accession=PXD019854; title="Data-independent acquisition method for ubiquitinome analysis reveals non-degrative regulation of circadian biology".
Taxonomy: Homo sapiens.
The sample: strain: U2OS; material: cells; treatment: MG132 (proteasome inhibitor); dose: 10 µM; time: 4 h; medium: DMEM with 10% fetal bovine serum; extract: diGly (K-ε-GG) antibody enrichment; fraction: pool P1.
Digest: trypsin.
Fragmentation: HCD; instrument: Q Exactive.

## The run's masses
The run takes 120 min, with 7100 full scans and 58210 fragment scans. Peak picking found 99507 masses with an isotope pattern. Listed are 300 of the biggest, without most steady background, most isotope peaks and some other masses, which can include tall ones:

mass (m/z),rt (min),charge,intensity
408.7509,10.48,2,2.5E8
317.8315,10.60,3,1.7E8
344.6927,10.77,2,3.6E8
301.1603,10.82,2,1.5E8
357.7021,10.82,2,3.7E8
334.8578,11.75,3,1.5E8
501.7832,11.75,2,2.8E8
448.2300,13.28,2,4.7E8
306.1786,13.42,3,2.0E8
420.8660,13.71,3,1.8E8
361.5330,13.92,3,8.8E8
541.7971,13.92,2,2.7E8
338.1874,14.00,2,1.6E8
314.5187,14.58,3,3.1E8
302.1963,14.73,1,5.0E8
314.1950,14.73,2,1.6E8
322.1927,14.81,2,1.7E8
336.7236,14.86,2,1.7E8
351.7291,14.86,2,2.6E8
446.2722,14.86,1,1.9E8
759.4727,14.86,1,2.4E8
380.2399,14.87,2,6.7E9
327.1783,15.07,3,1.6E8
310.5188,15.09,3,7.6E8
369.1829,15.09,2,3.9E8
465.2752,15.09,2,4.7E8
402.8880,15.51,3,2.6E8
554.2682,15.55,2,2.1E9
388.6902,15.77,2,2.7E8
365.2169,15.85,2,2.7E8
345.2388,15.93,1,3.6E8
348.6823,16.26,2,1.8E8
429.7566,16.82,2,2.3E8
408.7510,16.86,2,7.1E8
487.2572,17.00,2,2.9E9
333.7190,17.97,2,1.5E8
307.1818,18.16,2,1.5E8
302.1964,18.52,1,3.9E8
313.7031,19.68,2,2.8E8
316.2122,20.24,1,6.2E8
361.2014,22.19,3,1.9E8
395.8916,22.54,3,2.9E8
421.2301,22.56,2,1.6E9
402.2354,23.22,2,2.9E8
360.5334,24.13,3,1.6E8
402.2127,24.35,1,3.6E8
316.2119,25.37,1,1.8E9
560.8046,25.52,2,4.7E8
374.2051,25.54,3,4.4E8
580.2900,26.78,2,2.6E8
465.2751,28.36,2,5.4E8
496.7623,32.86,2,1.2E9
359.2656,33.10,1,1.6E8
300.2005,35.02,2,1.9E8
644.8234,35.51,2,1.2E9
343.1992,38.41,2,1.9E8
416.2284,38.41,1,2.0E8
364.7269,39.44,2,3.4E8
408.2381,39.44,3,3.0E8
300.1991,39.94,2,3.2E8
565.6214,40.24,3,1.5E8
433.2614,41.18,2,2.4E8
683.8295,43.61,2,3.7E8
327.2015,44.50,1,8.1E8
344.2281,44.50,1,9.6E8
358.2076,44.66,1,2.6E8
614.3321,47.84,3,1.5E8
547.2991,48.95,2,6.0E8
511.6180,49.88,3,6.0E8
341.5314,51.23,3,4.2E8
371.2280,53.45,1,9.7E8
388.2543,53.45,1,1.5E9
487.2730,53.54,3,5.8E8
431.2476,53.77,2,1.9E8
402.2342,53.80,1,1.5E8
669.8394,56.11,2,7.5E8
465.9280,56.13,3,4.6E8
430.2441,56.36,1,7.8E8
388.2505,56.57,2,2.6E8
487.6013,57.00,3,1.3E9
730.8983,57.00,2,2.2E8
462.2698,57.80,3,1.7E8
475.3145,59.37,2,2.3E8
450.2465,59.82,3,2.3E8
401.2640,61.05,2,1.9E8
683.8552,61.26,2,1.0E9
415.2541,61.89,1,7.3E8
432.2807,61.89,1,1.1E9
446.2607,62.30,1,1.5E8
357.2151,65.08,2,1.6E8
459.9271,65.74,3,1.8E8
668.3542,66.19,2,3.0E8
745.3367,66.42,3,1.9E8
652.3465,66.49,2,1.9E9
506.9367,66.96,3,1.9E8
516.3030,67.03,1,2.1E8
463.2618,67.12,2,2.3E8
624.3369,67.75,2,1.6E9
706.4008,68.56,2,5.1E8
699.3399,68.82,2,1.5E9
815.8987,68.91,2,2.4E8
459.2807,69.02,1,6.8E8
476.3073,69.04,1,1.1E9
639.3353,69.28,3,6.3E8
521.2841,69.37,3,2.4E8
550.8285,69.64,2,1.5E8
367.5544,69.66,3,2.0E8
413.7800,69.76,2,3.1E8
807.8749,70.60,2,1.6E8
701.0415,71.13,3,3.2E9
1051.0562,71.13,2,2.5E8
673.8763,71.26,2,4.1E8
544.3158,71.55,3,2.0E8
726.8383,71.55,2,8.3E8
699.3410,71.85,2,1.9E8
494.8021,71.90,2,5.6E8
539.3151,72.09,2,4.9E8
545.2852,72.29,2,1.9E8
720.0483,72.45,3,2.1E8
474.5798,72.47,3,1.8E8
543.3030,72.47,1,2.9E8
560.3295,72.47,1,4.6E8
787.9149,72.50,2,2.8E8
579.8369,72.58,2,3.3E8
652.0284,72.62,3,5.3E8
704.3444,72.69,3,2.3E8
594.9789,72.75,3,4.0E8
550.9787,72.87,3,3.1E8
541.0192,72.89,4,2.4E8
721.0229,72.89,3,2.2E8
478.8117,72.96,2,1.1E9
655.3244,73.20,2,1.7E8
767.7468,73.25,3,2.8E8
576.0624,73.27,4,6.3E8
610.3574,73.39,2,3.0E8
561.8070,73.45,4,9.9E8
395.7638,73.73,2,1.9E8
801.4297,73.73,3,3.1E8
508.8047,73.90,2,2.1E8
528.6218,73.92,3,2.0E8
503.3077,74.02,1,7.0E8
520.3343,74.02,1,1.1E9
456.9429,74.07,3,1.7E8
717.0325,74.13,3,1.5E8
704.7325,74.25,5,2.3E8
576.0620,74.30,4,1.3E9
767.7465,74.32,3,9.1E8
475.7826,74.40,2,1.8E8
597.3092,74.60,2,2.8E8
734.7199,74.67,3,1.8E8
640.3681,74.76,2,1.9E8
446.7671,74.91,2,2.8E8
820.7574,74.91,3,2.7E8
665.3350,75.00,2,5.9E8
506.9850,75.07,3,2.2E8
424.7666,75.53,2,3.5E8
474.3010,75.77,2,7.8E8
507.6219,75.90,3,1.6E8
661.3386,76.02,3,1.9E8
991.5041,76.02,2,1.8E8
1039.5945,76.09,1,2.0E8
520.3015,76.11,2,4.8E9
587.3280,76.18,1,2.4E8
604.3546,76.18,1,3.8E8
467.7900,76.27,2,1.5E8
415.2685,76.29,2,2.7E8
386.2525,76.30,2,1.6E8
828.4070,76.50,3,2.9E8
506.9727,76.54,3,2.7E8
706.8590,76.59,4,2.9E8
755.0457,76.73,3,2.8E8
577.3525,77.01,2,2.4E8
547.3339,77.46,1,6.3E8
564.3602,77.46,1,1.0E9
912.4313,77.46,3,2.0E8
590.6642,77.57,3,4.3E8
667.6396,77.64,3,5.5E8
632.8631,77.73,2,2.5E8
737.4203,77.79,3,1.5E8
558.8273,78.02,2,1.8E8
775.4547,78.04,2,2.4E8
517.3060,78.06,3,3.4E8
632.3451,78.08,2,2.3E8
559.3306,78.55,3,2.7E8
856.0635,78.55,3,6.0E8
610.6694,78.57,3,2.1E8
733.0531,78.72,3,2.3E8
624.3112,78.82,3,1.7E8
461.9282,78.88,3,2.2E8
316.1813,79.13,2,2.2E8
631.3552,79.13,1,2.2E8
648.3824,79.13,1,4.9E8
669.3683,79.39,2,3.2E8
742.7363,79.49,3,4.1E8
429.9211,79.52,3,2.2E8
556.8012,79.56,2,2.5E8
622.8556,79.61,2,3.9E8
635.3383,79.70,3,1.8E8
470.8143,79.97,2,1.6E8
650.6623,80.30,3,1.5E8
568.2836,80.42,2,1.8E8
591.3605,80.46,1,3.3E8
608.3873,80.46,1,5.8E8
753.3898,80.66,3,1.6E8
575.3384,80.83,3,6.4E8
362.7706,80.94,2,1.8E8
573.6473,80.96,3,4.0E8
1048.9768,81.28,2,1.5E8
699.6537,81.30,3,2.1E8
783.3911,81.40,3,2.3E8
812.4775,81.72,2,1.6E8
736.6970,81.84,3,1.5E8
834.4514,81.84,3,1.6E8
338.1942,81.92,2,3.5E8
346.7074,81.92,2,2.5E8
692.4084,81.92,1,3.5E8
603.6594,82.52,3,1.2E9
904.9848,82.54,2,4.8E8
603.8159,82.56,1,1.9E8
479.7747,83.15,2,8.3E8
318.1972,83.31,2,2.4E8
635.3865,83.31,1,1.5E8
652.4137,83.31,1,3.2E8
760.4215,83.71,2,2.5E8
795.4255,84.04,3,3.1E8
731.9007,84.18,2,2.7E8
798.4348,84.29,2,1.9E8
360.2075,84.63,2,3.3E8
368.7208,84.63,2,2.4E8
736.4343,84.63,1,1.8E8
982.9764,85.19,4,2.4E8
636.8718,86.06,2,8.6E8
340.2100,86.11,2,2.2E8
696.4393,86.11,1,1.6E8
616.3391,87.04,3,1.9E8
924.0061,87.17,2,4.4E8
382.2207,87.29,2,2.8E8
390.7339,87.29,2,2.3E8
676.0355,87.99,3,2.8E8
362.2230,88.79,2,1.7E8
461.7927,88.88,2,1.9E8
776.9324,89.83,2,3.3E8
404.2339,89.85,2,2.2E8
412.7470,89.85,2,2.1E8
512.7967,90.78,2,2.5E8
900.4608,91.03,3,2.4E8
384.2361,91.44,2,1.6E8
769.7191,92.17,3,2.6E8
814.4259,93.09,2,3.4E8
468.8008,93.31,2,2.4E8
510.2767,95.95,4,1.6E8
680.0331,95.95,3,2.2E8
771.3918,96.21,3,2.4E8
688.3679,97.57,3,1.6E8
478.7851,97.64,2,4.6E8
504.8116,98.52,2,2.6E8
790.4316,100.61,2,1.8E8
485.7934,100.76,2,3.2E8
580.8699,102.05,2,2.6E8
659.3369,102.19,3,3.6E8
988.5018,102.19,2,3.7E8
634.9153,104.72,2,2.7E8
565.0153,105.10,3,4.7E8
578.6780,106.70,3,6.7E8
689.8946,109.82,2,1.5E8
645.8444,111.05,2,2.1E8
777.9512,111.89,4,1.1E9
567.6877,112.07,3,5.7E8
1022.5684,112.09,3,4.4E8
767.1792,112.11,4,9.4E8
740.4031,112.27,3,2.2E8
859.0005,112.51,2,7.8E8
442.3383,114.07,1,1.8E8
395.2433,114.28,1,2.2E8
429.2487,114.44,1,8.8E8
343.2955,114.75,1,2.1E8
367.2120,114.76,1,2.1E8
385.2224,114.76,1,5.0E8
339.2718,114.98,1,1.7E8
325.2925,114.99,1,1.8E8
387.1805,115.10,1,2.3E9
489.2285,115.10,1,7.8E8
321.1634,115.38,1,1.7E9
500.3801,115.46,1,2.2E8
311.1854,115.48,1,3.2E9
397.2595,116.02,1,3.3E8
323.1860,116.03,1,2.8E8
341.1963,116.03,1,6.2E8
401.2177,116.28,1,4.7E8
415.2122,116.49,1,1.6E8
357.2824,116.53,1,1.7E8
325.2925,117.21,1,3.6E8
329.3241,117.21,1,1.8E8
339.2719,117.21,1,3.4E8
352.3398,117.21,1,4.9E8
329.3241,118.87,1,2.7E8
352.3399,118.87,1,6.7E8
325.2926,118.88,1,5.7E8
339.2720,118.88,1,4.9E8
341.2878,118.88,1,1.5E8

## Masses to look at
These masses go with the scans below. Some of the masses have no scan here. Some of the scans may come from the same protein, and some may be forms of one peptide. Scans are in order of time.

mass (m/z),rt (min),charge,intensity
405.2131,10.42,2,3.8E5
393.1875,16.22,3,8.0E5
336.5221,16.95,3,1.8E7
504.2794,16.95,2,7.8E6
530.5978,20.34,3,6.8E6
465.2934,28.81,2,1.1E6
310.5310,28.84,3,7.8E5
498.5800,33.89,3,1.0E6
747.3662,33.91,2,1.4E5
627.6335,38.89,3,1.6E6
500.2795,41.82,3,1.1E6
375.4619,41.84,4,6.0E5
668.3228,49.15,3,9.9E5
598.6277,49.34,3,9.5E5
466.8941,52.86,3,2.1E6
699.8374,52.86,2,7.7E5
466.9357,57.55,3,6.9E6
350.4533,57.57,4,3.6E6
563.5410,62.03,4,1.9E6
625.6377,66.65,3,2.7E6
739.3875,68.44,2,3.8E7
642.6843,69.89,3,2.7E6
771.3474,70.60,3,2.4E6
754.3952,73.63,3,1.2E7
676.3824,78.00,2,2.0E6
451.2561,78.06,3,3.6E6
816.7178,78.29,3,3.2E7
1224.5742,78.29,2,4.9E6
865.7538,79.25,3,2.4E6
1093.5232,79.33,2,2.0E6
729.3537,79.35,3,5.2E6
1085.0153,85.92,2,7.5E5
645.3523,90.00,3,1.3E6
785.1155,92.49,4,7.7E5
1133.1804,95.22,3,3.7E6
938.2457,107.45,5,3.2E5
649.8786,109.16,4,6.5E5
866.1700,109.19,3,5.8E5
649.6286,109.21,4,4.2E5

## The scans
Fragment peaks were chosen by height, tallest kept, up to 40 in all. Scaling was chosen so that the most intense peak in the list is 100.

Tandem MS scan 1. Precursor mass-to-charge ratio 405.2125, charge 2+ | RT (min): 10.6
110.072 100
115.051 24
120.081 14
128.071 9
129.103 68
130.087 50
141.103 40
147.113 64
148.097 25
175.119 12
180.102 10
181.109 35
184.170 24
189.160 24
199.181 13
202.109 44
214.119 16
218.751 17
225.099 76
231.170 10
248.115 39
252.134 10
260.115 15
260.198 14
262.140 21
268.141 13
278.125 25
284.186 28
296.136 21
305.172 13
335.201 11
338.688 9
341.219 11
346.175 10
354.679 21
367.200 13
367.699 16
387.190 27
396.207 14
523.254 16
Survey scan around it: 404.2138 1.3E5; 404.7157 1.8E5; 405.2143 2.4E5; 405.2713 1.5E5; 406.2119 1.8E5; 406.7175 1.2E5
Leading candidate: no confident match

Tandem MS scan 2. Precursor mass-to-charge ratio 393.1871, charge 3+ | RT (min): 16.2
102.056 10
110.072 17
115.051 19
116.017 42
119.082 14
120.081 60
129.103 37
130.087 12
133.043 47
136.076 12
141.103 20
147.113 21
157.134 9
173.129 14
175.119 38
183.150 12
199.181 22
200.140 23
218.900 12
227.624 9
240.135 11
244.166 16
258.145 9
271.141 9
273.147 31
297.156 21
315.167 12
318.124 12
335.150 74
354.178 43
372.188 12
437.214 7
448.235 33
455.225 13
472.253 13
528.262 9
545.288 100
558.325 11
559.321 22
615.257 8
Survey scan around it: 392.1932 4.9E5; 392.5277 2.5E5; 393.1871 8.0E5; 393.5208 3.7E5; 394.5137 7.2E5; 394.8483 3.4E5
Leading candidate: EK[GG]TC[Carbamidomethyl]PLC[Carbamidomethyl]R 0.99
Ions assigned:
102.056  a1
133.043  imm. C(cam)
175.119  y1
273.147  y4²⁺
318.124  y2-NH3
335.150  y2
354.178  b2-H2O
372.188  b2
448.235  y3
455.225  b3-H2O
528.262  y4-NH3
545.288  y4
615.257  b4-H2O

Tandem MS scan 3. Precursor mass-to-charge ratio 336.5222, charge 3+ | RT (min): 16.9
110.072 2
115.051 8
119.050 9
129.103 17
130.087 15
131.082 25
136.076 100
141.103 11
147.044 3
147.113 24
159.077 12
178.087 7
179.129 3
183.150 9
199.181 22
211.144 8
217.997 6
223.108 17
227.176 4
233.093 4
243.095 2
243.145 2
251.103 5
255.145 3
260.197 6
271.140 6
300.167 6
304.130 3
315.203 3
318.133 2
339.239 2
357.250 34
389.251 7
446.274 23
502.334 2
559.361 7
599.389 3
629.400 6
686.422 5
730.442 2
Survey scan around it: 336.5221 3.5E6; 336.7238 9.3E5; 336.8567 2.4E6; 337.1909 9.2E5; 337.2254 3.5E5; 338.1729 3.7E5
Leading candidate: YSASK[GG]PLK 0.99
Ions assigned:
129.103  y1-H2O
130.087  y1-NH3
131.082  int SA-CO
136.076  imm. Y
147.113  y1
159.077  int SA
179.129  y3²⁺
183.150  int PL-CO
211.144  int PL
223.108  a2
233.093  b2-H2O
251.103  b2
260.197  y2
304.130  b3-H2O
339.239  y3-H2O
357.250  y3
599.389  y4
686.422  y5

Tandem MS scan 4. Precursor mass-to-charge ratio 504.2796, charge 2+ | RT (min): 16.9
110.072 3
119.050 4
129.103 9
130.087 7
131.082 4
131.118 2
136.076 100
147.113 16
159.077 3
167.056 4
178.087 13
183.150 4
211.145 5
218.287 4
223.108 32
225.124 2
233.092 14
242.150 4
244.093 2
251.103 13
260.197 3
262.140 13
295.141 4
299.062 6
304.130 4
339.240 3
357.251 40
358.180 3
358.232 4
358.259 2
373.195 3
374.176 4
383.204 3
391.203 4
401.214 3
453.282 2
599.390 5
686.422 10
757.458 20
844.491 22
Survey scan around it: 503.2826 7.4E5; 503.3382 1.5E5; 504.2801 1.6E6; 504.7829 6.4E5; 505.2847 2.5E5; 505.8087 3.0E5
Same neutral mass as scan 3, in a different charge state and at about the same time. Recurring here: scan 3's b2, y1, y2, y3, y4 and y5.
Leading candidate: YSASK[GG]PLK 0.99
Ions assigned:
129.103  y1-H2O
130.087  y1-NH3
131.082  int SA-CO
136.076  imm. Y
147.113  y1
159.077  int SA
183.150  int PL-CO
211.145  int PL
223.108  a2
233.092  b2-H2O
251.103  b2
260.197  y2
304.130  b3-H2O
339.240  y3-H2O
357.251  y3
383.204  int ASK[GG]-H2O
401.214  int ASK[GG]
453.282  int K[GG]PL
599.390  y4
686.422  y5
757.458  y6
844.491  y7

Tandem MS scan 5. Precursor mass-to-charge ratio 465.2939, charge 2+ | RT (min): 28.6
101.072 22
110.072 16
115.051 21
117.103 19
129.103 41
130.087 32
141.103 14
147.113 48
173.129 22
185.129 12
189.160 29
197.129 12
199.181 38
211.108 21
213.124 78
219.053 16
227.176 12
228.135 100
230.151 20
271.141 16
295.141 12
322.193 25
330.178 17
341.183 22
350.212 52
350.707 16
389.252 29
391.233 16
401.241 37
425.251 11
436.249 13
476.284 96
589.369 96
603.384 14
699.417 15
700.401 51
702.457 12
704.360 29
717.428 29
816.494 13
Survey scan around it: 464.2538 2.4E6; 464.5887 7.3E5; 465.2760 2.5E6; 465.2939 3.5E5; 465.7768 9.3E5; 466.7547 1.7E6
Leading candidate: LNVK[GG]LTK 0.99
Ions assigned:
129.103  y1-H2O
130.087  y1-NH3
147.113  y1
211.108  b2-NH3
228.135  b2
230.151  y2-H2O
603.384  y4
702.457  y5
816.494  y6

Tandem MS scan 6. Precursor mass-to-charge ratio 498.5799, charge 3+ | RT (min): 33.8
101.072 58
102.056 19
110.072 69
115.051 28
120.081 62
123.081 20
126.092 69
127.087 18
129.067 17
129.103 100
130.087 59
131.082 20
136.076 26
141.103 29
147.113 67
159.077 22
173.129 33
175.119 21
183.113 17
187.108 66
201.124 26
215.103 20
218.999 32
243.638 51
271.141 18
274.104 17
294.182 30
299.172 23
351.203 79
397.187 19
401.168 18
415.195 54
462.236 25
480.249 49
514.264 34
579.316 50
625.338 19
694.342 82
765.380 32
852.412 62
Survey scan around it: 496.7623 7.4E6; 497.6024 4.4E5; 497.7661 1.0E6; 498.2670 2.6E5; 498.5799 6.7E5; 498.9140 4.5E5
Leading candidate: GK[GG]DVQSADVEGFK 0.99
Ions assigned:
101.072  imm. Q
102.056  imm. E
120.081  imm. F
129.103  y1-H2O
130.087  y1-NH3
131.082  int SA-CO
147.113  y1
159.077  int SA
187.108  int DV-CO
215.103  int DV
274.104  int SAD
294.182  y2
351.203  y3
397.187  b3-H2O
401.168  int DVEG
415.195  b3
462.236  y4-H2O
480.249  y4
514.264  b4
579.316  y5
694.342  y6
765.380  y7
852.412  y8

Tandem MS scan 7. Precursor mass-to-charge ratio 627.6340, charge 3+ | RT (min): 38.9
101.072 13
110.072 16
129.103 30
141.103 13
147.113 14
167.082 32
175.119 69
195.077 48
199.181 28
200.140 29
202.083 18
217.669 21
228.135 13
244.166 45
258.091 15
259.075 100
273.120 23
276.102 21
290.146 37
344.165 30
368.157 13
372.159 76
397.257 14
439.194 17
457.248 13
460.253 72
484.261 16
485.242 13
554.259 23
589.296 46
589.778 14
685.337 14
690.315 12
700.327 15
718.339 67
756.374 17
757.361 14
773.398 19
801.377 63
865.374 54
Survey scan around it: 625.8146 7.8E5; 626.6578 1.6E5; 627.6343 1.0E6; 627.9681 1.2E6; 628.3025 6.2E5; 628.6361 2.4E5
Leading candidate: QM[Oxidation]LISNAK[GG]M[Oxidation]EEGIDR 0.99
Ions assigned:
101.072  a1
175.119  y1
202.083  int SN
258.091  b2-H2O
259.075  b2-NH3
273.120  y2-NH3
276.102  b2
290.146  y2
372.159  b3-NH3
460.253  y4
484.261  b4-H2O
485.242  b4-NH3
554.259  y8²⁺
589.778  y9²⁺
685.337  b6-H2O
690.315  y11²⁺
700.327  y6-H2O
718.339  y6
756.374  b7-H2O
757.361  b7-NH3
801.377  y7-CH4SO
865.374  y7

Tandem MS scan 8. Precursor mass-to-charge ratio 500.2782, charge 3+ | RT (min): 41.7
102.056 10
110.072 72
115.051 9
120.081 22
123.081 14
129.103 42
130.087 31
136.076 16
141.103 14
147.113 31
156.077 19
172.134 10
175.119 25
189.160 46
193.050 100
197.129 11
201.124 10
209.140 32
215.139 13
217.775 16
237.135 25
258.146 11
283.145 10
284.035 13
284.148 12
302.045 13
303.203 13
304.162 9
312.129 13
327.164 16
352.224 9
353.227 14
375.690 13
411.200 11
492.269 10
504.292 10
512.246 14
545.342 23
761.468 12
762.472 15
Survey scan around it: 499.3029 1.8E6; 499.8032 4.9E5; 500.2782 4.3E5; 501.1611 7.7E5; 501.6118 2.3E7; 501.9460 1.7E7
Leading candidate: SSHVTIDTLK[GG]GVK 0.99
Ions assigned:
110.072  imm. H
129.103  y1-H2O
130.087  y1-NH3
147.113  y1
303.203  y3
304.162  b6-H2O²⁺
312.129  b3
411.200  b4
512.246  b5
545.342  y4

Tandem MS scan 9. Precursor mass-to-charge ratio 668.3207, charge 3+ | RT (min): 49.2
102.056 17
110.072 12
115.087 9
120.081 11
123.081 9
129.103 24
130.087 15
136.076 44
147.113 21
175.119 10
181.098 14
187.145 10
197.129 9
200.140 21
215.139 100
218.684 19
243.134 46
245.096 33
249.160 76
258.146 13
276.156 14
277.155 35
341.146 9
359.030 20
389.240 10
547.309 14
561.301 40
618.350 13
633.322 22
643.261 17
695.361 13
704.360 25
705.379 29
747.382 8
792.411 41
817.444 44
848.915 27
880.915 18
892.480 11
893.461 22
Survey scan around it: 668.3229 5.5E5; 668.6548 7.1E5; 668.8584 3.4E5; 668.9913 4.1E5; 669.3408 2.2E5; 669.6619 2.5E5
Leading candidate: LEPM[Oxidation]FSM[Oxidation]K[GG]TSSASALEK 0.99
Ions assigned:
102.056  imm. E
120.081  imm. F
129.103  y1-H2O
130.087  y1-NH3
147.113  y1
215.139  a2
243.134  b2
258.146  y2-H2O
276.156  y2
389.240  y3
547.309  y5
618.350  y6
705.379  y7
792.411  y8
848.915  y15-CH4SO²⁺
880.915  y15²⁺
893.461  y9

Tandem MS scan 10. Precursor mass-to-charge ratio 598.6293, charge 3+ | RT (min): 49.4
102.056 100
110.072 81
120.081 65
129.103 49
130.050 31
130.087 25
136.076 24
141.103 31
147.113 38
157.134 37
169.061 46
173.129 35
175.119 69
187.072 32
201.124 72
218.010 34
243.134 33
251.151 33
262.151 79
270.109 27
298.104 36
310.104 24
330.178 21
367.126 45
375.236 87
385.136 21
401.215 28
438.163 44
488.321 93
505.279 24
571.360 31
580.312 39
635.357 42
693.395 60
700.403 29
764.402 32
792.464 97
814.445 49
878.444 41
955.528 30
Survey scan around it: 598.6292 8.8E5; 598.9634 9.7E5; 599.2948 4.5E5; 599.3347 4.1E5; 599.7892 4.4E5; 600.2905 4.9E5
Leading candidate: EGESAK[GG]SINEM[Oxidation]LLSR 0.99
Ions assigned:
102.056  a1
169.061  b2-H2O
175.119  y1
187.072  b2
262.151  y2
298.104  b3-H2O
375.236  y3
385.136  b4-H2O
401.215  int SAK[GG]
488.321  y4
571.360  y5-CH4SO
635.357  y5
700.403  y6-CH4SO
764.402  y6
814.445  y7-CH4SO
878.444  y7

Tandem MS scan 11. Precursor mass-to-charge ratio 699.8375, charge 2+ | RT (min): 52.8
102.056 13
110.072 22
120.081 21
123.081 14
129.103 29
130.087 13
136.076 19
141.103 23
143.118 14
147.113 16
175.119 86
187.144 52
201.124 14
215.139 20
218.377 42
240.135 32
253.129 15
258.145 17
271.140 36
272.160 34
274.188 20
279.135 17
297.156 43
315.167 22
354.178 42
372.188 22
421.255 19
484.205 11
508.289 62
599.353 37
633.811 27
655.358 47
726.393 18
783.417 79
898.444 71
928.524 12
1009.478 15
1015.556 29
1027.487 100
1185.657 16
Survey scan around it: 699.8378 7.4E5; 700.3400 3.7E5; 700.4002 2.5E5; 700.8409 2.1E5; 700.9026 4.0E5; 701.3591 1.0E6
Leading candidate: EK[GG]EDGAFSFVR 0.99
Ions assigned:
102.056  a1
120.081  imm. F
175.119  y1
274.188  y2
354.178  b2-H2O
372.188  b2
421.255  y3
484.205  b3-NH3
508.289  y4
655.358  y5
726.393  y6
783.417  y7
898.444  y8
1009.478  y9-H2O
1027.487  y9

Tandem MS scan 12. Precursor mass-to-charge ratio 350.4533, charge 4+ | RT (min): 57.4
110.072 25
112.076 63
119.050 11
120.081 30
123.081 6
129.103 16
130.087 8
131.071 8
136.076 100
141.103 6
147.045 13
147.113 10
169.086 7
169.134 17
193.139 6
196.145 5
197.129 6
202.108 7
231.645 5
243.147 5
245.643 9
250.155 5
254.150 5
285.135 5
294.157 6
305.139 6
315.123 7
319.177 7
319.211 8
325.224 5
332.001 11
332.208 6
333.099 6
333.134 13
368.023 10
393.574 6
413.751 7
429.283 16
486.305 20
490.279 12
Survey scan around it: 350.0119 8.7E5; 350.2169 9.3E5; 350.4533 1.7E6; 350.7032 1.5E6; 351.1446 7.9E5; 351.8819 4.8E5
Leading candidate: YPVGVHFLPK[GG]K 0.60
Ions assigned:
110.072  imm. H
120.081  imm. F
129.103  y1-H2O
130.087  y1-NH3
136.076  imm. Y
147.113  y1
254.150  int PVG
294.157  int GVH
486.305  y3
490.279  int PVGVH

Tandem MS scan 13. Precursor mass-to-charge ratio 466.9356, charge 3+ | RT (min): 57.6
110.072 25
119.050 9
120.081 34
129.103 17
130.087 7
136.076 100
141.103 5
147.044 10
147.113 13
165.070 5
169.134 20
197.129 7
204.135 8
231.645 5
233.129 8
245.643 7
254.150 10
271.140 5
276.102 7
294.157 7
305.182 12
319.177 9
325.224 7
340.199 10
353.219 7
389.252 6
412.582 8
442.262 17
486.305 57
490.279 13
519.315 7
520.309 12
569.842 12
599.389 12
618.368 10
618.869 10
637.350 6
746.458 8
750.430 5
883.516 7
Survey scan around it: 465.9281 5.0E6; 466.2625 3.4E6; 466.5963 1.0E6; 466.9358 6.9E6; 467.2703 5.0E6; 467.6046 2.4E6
Leading candidate: YPVGVHFLPK[GG]K 0.99
Ions assigned:
110.072  imm. H
120.081  imm. F
129.103  y1-H2O
130.087  y1-NH3
136.076  imm. Y
147.113  y1
169.134  int PV-CO
197.129  int PV
233.129  a2
254.150  int PVG
294.157  int GVH
340.199  int PK[GG]
353.219  int PVGV
389.252  y2
412.582  y10³⁺
442.262  y6²⁺
486.305  y3
490.279  int PVGVH
520.309  y8²⁺
569.842  y9²⁺
599.389  y4
618.368  y10²⁺
618.869  y10²⁺ isotope
637.350  int PVGVHF
746.458  y5
883.516  y6

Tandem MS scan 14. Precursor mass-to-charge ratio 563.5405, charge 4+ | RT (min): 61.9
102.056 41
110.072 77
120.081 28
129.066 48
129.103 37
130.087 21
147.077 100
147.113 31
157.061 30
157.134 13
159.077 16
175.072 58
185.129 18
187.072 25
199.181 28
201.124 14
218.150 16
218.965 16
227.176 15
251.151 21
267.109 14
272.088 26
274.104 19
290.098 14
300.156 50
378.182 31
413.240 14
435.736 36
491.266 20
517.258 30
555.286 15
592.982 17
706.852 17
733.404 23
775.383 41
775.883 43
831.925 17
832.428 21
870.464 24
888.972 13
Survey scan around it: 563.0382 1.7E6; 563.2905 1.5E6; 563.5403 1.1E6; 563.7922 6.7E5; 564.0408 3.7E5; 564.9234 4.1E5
Leading candidate: SSDALLLHENDAIHK[GG]IC[Carbamidomethyl]AK via the M+2 peak 0.99
Ions assigned:
102.056  imm. E
110.072  imm. H
129.103  y1-H2O
130.087  y1-NH3
147.077  a2
147.113  y1
157.061  b2-H2O
157.134  int AL-CO
159.077  int DA-CO
175.072  b2
185.129  int AL
187.072  int DA
199.181  int LL-CO
201.124  y2-NH3
218.150  y2
227.176  int LL
251.151  int LH
267.109  int HE
272.088  b3-H2O
274.104  int SDA
290.098  b3
300.156  int DAL
378.182  y3
413.240  int DALL
435.736  y6²⁺
491.266  y4
517.258  y12³⁺
706.852  y11²⁺
733.404  y5
775.383  y12²⁺
775.883  y12²⁺ isotope
831.925  y13²⁺
832.428  y13²⁺ isotope
870.464  y6

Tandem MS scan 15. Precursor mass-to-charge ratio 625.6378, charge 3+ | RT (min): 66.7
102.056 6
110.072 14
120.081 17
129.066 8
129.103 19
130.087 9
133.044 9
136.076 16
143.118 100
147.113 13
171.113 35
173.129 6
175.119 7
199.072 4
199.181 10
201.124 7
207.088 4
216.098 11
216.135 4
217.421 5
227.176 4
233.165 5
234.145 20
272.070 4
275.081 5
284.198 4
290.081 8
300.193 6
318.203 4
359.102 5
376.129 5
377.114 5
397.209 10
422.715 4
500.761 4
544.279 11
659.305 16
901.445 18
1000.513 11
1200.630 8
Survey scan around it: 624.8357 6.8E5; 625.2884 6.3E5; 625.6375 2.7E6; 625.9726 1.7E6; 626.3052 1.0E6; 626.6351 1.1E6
Leading candidate: AVTNC[Carbamidomethyl]ESLVK[GG]DFYSK 0.99
Ions assigned:
102.056  imm. E
120.081  imm. F
129.103  y1-H2O
130.087  y1-NH3
133.044  imm. C(cam)
136.076  imm. Y
143.118  a2
147.113  y1
171.113  b2
173.129  int VT-CO
201.124  int VT
216.098  int TN
216.135  y2-H2O
234.145  y2
272.070  int C[Carbamidomethyl]E-H2O
275.081  int NC[Carbamidomethyl]
290.081  int C[Carbamidomethyl]E
300.193  int SLV
359.102  int C[Carbamidomethyl]ES-H2O
376.129  int TNC[Carbamidomethyl]
377.114  int C[Carbamidomethyl]ES
397.209  y3
500.761  y7²⁺
544.279  y4
659.305  y5
901.445  y6
1000.513  y7
1200.630  y9

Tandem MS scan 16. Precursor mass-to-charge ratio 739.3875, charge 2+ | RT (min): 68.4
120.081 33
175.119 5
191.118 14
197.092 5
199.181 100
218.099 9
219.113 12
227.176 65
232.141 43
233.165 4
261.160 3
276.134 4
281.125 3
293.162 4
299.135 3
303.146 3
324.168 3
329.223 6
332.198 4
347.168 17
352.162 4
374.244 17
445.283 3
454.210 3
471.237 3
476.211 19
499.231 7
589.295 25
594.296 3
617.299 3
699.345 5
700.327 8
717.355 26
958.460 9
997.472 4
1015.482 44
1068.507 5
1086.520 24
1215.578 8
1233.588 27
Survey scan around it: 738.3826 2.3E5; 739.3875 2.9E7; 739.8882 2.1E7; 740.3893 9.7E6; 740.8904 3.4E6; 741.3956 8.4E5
Leading candidate: unassigned

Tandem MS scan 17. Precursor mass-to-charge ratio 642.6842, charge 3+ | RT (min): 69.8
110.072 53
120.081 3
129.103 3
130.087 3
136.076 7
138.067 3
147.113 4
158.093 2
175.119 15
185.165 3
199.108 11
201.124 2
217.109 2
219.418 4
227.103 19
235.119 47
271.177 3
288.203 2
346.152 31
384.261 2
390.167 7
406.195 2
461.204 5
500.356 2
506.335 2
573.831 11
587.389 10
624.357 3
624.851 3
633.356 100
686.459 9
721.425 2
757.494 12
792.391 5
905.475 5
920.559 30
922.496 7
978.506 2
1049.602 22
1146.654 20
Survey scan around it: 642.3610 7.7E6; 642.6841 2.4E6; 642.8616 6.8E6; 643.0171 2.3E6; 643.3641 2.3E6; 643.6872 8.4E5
Leading candidate: YEK[GG]SAVLVSNSQFLVK 0.90
Ions assigned:
120.081  imm. F
129.103  y1-H2O
130.087  y1-NH3
136.076  imm. Y
147.113  y1
506.335  y4
721.425  y6
792.391  b6
905.475  b7
922.496  y8

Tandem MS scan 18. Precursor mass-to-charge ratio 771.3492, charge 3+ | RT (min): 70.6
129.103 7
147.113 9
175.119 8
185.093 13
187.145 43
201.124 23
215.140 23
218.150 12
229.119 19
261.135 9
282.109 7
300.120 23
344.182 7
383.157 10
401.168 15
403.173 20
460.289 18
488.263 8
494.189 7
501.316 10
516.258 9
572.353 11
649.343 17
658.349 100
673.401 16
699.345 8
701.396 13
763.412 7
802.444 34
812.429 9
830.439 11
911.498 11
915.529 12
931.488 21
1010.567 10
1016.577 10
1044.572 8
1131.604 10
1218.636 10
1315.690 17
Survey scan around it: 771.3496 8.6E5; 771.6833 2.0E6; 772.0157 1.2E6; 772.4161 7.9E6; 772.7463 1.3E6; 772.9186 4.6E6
Leading candidate: DM[Oxidation]TK[GG]GGC[Carbamidomethyl]C[Carbamidomethyl]EVITEEAAAALR 0.90
Ions assigned:
175.119  y1
300.120  b3-CH4SO
501.316  y5
572.353  y6
701.396  y7
812.429  y8-H2O
830.439  y8
931.488  y9
1044.572  y10

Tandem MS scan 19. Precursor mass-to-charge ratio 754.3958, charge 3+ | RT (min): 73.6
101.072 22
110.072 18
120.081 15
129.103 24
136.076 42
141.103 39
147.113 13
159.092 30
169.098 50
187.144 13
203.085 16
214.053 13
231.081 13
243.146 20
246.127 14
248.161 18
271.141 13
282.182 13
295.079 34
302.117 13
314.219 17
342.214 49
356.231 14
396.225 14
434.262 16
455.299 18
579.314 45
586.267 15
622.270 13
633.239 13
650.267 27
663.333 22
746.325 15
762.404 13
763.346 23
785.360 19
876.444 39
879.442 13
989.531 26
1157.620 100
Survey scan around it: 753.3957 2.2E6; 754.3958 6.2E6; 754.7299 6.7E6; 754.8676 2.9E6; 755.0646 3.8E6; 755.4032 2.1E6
Leading candidate: M[Oxidation]M[Oxidation]ANGILK[GG]VPAINVNDSVTK 0.99
Ions assigned:
129.103  y1-H2O
141.103  int PA-CO
147.113  y1
169.098  int PA
231.081  b2-CH4SO
248.161  y2
282.182  int PAI
295.079  b2
302.117  b3-CH4SO
314.219  int K[GG]V-CO
342.214  int K[GG]V
356.231  int LK[GG]
396.225  int PAIN
434.262  y4
455.299  int LK[GG]V
579.314  y11²⁺
586.267  b6-CH4SO
622.270  a6
633.239  b6-NH3
650.267  b6
663.333  y6
746.325  b7-NH3
762.404  y7
763.346  b7
876.444  y8
989.531  y9
1157.620  y11

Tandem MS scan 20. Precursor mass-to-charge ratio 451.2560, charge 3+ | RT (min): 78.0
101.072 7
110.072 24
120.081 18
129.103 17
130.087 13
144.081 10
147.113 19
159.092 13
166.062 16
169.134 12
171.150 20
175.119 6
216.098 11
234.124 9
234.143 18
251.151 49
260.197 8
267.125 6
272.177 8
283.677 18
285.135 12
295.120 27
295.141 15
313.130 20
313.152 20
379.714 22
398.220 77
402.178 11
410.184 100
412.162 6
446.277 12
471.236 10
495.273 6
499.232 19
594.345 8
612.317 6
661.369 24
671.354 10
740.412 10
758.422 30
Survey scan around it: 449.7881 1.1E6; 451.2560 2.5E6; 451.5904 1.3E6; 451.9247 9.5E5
Leading candidate: IHFPVPSQWIK 0.99
Ions assigned:
101.072  imm. Q
110.072  imm. H
120.081  imm. F
129.103  y1-H2O
130.087  y1-NH3
147.113  y1
159.092  imm. W
216.098  int SQ
251.151  b2
260.197  y2
285.135  int HF
295.141  int PSQ-H2O
313.152  int PSQ
379.714  y6²⁺
398.220  b3
402.178  int SQW
446.277  y3
495.273  b4
499.232  int PSQW
594.345  b5
612.317  int PSQWI
661.369  y5
740.412  y6-H2O
758.422  y6

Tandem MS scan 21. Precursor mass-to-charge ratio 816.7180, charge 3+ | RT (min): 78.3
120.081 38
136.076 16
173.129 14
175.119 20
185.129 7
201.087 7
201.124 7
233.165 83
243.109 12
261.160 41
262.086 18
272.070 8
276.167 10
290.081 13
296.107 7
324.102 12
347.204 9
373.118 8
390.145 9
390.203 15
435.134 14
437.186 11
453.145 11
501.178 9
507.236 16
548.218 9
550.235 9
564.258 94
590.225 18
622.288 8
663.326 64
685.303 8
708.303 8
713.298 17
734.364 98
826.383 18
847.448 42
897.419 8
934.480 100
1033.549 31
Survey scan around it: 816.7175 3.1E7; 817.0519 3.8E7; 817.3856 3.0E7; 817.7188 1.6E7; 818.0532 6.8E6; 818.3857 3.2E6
Leading candidate: FIEC[Carbamidomethyl]YIAEQNM[Oxidation]VSIAVGC[Carbamidomethyl]ATR 0.99
Ions assigned:
120.081  imm. F
136.076  imm. Y
173.129  int SI-CO
175.119  y1
185.129  int IA
201.087  int AE
201.124  int SI
233.165  a2
243.109  int QN
261.160  b2
262.086  int NM[Oxidation]
272.070  int EC[Carbamidomethyl]-H2O
276.167  y2
290.081  int EC[Carbamidomethyl]
296.107  int C[Carbamidomethyl]Y-CO
324.102  int C[Carbamidomethyl]Y
347.204  y3
390.145  int QNM[Oxidation]
390.203  b3
435.134  int EC[Carbamidomethyl]Y-H2O
437.186  int C[Carbamidomethyl]YI
453.145  int EC[Carbamidomethyl]Y
507.236  y4
550.235  b4
564.258  y5
663.326  y6
685.303  a5
713.298  b5
734.364  y7
826.383  b6
847.448  y8
897.419  b7
934.480  y9
1033.549  y10

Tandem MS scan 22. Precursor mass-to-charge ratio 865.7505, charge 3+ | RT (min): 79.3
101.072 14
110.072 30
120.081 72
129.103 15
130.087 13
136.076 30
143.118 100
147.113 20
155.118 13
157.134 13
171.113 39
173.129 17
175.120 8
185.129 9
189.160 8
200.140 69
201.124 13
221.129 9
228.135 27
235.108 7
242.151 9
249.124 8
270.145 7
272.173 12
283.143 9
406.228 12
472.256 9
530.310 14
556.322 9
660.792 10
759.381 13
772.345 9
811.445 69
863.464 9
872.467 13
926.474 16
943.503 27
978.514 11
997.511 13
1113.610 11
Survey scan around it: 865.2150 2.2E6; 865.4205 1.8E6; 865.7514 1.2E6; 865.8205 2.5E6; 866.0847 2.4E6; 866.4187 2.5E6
Leading candidate: AC[Carbamidomethyl]M[Oxidation]FSSHLTSVTFLADPSAGGGLPR 0.90
Ions assigned:
110.072  imm. H
120.081  imm. F
175.120  y1
228.135  int GGL
272.173  y2
406.228  y9²⁺
556.322  y6
660.792  b12-H2O²⁺
811.445  y9
926.474  y10
997.511  y11

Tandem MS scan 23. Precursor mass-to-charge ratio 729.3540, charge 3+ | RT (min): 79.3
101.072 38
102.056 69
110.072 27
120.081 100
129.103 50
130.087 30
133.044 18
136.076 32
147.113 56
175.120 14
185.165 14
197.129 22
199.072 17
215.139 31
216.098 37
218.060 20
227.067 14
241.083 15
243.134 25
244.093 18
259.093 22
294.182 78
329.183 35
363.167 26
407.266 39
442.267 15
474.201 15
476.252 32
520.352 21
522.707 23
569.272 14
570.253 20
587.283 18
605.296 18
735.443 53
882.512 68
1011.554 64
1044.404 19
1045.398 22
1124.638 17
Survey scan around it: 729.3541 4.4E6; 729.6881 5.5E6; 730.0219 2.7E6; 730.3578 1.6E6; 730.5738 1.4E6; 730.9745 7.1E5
Leading candidate: QDTK[GG]GC[Carbamidomethyl]EEIEFSQLIFK 0.99
Ions assigned:
101.072  a1
102.056  imm. E
120.081  imm. F
129.103  y1-H2O
130.087  y1-NH3
133.044  imm. C(cam)
147.113  y1
215.139  int EI-CO
216.098  a2
218.060  int GC[Carbamidomethyl]
227.067  b2-NH3
241.083  int EE-H2O
243.134  int EI
244.093  b2
259.093  int EE
294.182  y2
329.183  int SQL
363.167  int FSQ
407.266  y3
442.267  int SQLI
476.252  int FSQL
520.352  y4
522.707  b8-H2O²⁺
569.272  b4-H2O
570.253  b4-NH3
587.283  b4
735.443  y6
882.512  y7
1011.554  y8
1044.404  b8-H2O
1045.398  b8-NH3
1124.638  y9

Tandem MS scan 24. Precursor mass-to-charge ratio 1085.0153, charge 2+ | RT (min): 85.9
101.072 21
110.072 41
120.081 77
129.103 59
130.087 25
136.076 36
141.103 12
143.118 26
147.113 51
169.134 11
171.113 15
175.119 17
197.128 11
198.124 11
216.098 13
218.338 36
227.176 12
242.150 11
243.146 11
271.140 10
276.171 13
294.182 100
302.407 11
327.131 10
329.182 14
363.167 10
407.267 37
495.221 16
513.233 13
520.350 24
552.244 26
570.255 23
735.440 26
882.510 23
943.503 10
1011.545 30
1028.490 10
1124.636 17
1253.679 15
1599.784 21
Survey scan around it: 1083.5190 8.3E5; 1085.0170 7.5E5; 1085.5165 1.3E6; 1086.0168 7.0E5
Relative to scan 23, this peptide measures about 17.02 Da lighter. Recurring here: scan 23's y1, y2, y3, y4, y6, y7, y8 and y9. Shifted by that mass: scan 23's b4 to 570.255.
Leading candidate: [Gln->pyro-Glu]-QDTK[GG]GC[Carbamidomethyl]EEIEFSQLIFK 0.99
Ions assigned:
101.072  imm. Q
120.081  imm. F
129.103  y1-H2O
130.087  y1-NH3
147.113  y1
216.098  int SQ
227.176  int LI
242.150  int QL
276.171  y2-H2O
294.182  y2
329.182  int SQL
363.167  int FSQ
407.267  y3
520.350  y4
552.244  b4-H2O
570.255  b4
735.440  y6
882.510  y7
1011.545  y8
1124.636  y9
1253.679  y10
1599.784  y13

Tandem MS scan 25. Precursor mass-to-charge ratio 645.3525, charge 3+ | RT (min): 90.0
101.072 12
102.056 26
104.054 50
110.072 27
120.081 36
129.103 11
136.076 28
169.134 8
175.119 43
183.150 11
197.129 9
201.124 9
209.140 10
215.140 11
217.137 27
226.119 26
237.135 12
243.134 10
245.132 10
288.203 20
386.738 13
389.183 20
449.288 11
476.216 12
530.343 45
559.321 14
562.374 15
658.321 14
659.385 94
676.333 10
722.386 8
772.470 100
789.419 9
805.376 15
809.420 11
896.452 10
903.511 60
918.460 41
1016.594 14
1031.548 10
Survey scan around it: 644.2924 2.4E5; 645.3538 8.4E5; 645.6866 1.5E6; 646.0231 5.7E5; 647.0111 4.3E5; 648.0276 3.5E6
Leading candidate: LPQYSSLEIMLEK[GG]LR 0.99
Ions assigned:
101.072  imm. Q
102.056  imm. E
104.054  imm. M
136.076  imm. Y
175.119  y1
183.150  a2
201.124  int SL
215.140  int LE-CO
217.137  int IM-CO
226.119  int PQ
243.134  int LE
245.132  int IM
288.203  y2
386.738  y5²⁺
389.183  int PQY
476.216  int PQYS
530.343  y3
658.321  b6-H2O
659.385  y4
676.333  b6
772.470  y5
789.419  b7
903.511  y6
918.460  b8
1016.594  y7
1031.548  b9
Probable second peptide in the scan: HVLVILTDM[Oxidation]SSYAEALR (3+, m/z 645.34): b2 237.135, b4 449.288, y5 559.321, b5 562.374, y6 722.386, y7 809.420, y8 896.452

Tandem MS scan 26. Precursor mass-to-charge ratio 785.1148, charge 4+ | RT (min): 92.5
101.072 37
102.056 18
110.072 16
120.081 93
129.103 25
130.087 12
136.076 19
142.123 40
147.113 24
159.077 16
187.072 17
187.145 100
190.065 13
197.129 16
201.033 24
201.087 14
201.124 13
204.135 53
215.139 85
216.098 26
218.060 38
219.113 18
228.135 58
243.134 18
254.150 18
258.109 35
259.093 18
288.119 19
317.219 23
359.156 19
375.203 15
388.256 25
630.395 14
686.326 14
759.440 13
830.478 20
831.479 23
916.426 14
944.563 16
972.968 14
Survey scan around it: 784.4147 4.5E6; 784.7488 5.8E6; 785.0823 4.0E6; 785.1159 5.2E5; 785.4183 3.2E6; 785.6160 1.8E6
Leading candidate: GC[Carbamidomethyl]EEIEFSQLIFK[GG]EDFLHDSYFGGR 0.60
Ions assigned:
101.072  imm. Q
102.056  imm. E
110.072  imm. H
120.081  imm. F
136.076  imm. Y
190.065  a2
218.060  b2
686.326  y6
916.426  y14²⁺
972.968  y15²⁺

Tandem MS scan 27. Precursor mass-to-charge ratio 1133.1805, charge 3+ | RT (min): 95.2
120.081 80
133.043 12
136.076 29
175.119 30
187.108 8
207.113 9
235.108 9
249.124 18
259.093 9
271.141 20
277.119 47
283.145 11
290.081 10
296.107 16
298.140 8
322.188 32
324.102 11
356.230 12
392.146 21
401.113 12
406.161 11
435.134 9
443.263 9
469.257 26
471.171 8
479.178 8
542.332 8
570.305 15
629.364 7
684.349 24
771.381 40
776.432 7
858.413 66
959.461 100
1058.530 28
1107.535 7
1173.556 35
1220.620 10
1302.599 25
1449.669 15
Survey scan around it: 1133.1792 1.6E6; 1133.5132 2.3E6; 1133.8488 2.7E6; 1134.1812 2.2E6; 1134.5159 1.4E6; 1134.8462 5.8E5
Leading candidate: LK[GG]SVSFEDSLFEEC[Carbamidomethyl]YFEDVTSSNTFFR 0.99
Ions assigned:
120.081  imm. F
133.043  imm. C(cam)
136.076  imm. Y
175.119  y1
187.108  int SV
207.113  int SF-CO
235.108  int SF
249.124  int TF
259.093  int EE
277.119  int FE
290.081  int EC[Carbamidomethyl]
296.107  int C[Carbamidomethyl]Y-CO
322.188  y2
324.102  int C[Carbamidomethyl]Y
356.230  b2
392.146  int FED
406.161  int FEE
443.263  b3
469.257  y3
471.171  int C[Carbamidomethyl]YF
479.178  int SFED
542.332  b4
570.305  y4
629.364  b5
684.349  y5
771.381  y6
776.432  b6
858.413  y7
959.461  y8
1058.530  y9
1107.535  b9
1173.556  y10
1220.620  b10
1302.599  y11
1449.669  y12

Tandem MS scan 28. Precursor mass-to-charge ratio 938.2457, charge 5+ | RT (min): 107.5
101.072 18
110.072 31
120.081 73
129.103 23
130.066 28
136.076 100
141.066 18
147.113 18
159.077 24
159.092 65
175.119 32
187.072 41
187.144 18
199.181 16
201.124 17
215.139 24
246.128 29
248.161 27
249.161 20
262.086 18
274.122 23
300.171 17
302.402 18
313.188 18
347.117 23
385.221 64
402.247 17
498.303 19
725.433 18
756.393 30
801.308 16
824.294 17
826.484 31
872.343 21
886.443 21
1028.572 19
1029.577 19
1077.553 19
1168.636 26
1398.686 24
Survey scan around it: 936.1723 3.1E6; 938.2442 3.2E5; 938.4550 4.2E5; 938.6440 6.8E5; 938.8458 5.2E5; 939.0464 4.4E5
Leading candidate: GETDEEYLWC[Carbamidomethyl]IEQTLYFK[GG]DGPLNM[Oxidation]ILDDGGDLTNLIHTK 0.90
Ions assigned:
101.072  imm. Q
110.072  imm. H
120.081  imm. F
129.103  y1-H2O
136.076  imm. Y
147.113  y1
159.077  a2
159.092  imm. W
187.072  b2
187.144  int TL-CO
215.139  int TL
246.128  int C[Carbamidomethyl]I-CO
248.161  y2
262.086  int NM[Oxidation]
274.122  int C[Carbamidomethyl]I
300.171  int LW
347.117  int WC[Carbamidomethyl]
385.221  y3
498.303  y4
725.433  y6
756.393  y14²⁺
824.294  b7
826.484  y7
886.443  y16²⁺
1168.636  y11
1398.686  y13

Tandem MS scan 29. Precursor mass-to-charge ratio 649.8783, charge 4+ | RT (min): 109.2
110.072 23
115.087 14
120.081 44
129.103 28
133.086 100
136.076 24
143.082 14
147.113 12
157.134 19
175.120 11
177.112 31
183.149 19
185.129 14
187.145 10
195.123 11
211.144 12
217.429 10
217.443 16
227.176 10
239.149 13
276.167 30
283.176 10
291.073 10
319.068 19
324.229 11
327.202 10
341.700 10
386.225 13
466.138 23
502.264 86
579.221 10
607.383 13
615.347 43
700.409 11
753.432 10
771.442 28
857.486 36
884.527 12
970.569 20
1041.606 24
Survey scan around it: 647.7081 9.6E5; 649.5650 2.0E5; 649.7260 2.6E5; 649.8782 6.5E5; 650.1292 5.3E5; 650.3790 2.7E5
Leading candidate: AAPILFASAALALGSSLALK[GG]LPETR via the M+1 peak 0.90
Ions assigned:
115.087  a2
120.081  imm. F
143.082  b2
157.134  int AL-CO
175.120  y1
183.149  int PI-CO
185.129  int AL
211.144  int PI
227.176  int IL
276.167  y2
324.229  int PIL
327.202  int AALA
502.264  y4
615.347  y5
753.432  b8-H2O
771.442  b8
857.486  y6
970.569  y7
1041.606  y8

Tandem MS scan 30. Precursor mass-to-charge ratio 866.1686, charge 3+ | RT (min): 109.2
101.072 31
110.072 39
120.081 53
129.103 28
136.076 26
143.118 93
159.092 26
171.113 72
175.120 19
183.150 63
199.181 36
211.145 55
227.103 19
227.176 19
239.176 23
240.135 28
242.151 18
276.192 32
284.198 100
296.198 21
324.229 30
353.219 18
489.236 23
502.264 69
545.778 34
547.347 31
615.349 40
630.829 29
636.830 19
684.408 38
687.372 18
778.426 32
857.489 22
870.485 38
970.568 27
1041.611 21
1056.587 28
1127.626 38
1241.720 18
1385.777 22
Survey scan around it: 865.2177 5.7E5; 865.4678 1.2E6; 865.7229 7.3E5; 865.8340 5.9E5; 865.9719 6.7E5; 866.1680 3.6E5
Leading candidate: AAPILFASAALALGSSLALK[GG]LPETR via the M+1 peak 0.90
Ions assigned:
120.081  imm. F
175.120  y1
240.135  b3
242.151  int ALG
324.229  int PIL
353.219  b4
502.264  y4
615.349  y5
684.408  b7
857.489  y6
970.568  y7
1041.611  y8
1056.587  y20-H2O²⁺
1241.720  y10
1385.777  y12

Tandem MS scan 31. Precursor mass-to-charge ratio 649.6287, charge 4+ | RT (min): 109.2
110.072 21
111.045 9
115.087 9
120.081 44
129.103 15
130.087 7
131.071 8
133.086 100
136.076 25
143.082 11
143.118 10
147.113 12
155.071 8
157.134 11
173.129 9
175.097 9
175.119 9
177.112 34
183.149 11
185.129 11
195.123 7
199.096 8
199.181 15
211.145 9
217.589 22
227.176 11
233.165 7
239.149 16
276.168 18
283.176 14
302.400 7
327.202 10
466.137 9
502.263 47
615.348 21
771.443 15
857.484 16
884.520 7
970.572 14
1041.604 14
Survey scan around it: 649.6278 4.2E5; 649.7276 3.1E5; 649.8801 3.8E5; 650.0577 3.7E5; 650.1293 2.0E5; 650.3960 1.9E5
Leading candidate: AAPILFASAALALGSSLALK[GG]LPETR 0.90
Ions assigned:
115.087  a2
120.081  imm. F
143.082  b2
175.119  y1
276.168  y2
327.202  int AALA
502.263  y4
615.348  y5
771.443  b8
857.484  y6
970.572  y7
1041.604  y8

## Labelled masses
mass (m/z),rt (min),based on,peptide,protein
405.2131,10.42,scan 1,not assigned,-
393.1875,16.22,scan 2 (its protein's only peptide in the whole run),EK[GG]TC[Carbamidomethyl]PLC[Carbamidomethyl]R,RNFT1 (rests on one peptide)
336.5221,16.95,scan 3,YSASK[GG]PLK,AHCY
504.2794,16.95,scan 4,YSASK[GG]PLK,AHCY
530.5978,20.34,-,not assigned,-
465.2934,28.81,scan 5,LNVK[GG]LTK,AHCY
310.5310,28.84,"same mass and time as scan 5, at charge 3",LNVK[GG]LTK,AHCY
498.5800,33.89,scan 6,GK[GG]DVQSADVEGFK,TUBD1
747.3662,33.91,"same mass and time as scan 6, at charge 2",GK[GG]DVQSADVEGFK,TUBD1
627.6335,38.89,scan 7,QM[Oxidation]LISNAK[GG]M[Oxidation]EEGIDR,TUBD1
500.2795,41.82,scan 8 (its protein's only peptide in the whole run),SSHVTIDTLK[GG]GVK,MELTF (rests on one peptide)
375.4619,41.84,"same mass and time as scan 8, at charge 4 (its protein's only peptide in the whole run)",SSHVTIDTLK[GG]GVK,MELTF (rests on one peptide)
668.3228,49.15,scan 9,LEPM[Oxidation]FSM[Oxidation]K[GG]TSSASALEK,SETDB1
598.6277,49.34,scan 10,EGESAK[GG]SINEM[Oxidation]LLSR,HECTD4
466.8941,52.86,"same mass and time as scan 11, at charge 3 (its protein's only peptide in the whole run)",EK[GG]EDGAFSFVR,SNX17 (rests on one peptide)
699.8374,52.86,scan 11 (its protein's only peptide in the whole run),EK[GG]EDGAFSFVR,SNX17 (rests on one peptide)
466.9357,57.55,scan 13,YPVGVHFLPK[GG]K,AHCY
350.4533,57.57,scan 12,YPVGVHFLPK[GG]K (uncertain),"AHCY, if the peptide is right"
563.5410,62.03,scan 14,SSDALLLHENDAIHK[GG]IC[Carbamidomethyl]AK via the M+2 peak,TUBD1
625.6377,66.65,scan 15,AVTNC[Carbamidomethyl]ESLVK[GG]DFYSK,SETDB1
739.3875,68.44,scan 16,not assigned,-
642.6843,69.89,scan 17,YEK[GG]SAVLVSNSQFLVK,TUBD1
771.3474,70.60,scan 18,DM[Oxidation]TK[GG]GGC[Carbamidomethyl]C[Carbamidomethyl]EVITEEAAAALR,HECTD4
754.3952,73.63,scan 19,M[Oxidation]M[Oxidation]ANGILK[GG]VPAINVNDSVTK,AHCY
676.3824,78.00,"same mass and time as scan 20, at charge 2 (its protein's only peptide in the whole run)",IHFPVPSQWIK,STON1 (rests on one peptide)
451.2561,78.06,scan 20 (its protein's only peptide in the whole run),IHFPVPSQWIK,STON1 (rests on one peptide)
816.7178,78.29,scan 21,FIEC[Carbamidomethyl]YIAEQNM[Oxidation]VSIAVGC[Carbamidomethyl]ATR,TKT
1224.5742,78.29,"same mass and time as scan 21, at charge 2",FIEC[Carbamidomethyl]YIAEQNM[Oxidation]VSIAVGC[Carbamidomethyl]ATR,TKT
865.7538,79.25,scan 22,AC[Carbamidomethyl]M[Oxidation]FSSHLTSVTFLADPSAGGGLPR,HECTD4
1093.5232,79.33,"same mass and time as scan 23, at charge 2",QDTK[GG]GC[Carbamidomethyl]EEIEFSQLIFK,ALPK2
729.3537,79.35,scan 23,QDTK[GG]GC[Carbamidomethyl]EEIEFSQLIFK,ALPK2
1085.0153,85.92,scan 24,[Gln->pyro-Glu]-QDTK[GG]GC[Carbamidomethyl]EEIEFSQLIFK,ALPK2
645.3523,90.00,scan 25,LPQYSSLEIMLEK[GG]LR,HECTD4
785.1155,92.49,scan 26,GC[Carbamidomethyl]EEIEFSQLIFK[GG]EDFLHDSYFGGR (uncertain),"ALPK2, if the peptide is right"
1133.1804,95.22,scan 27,LK[GG]SVSFEDSLFEEC[Carbamidomethyl]YFEDVTSSNTFFR,SV2A
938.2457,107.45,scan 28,GETDEEYLWC[Carbamidomethyl]IEQTLYFK[GG]DGPLNM[Oxidation]ILDDGGDLTNLIHTK,AHCY
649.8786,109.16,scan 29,AAPILFASAALALGSSLALK[GG]LPETR via the M+1 peak,SV2A
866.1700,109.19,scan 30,AAPILFASAALALGSSLALK[GG]LPETR via the M+1 peak,SV2A
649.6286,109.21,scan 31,AAPILFASAALALGSSLALK[GG]LPETR,SV2A

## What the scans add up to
- Scans 3, 4, 5, 13, 19 and 28: 5 peptides of Adenosylhomocysteinase (AHCY, P23526). These scans cover residues 39-46, 104-142, 167-186, 379-389 and 402-408 of its 432 residues. Scan 12 may belong here too.
- Scans 6, 7, 14 and 17: 4 peptides of Tubulin delta chain (TUBD1, Q9UJT1). These scans cover residues 197-215, 301-315, 350-362 and 389-404 of its 453 residues.
- Scans 9 and 15: 2 peptides of Histone-lysine N-methyltransferase SETDB1 (SETDB1, Q15047). These scans cover residues 88-102 and 395-411 of its 1291 residues.
- Scans 10, 18, 22 and 25: 4 peptides of Probable E3 ubiquitin-protein ligase HECTD4 (HECTD4, Q9Y4D8). These scans cover residues 72-86, 1574-1593, 1953-1977 and 3970-3984 of its 3996 residues.
- Scans 27, 29, 30 and 31: 2 peptides of Synaptic vesicle glycoprotein 2A (SV2A, Q7L0J3). These scans cover residues 521-547 and 713-737 of its 742 residues.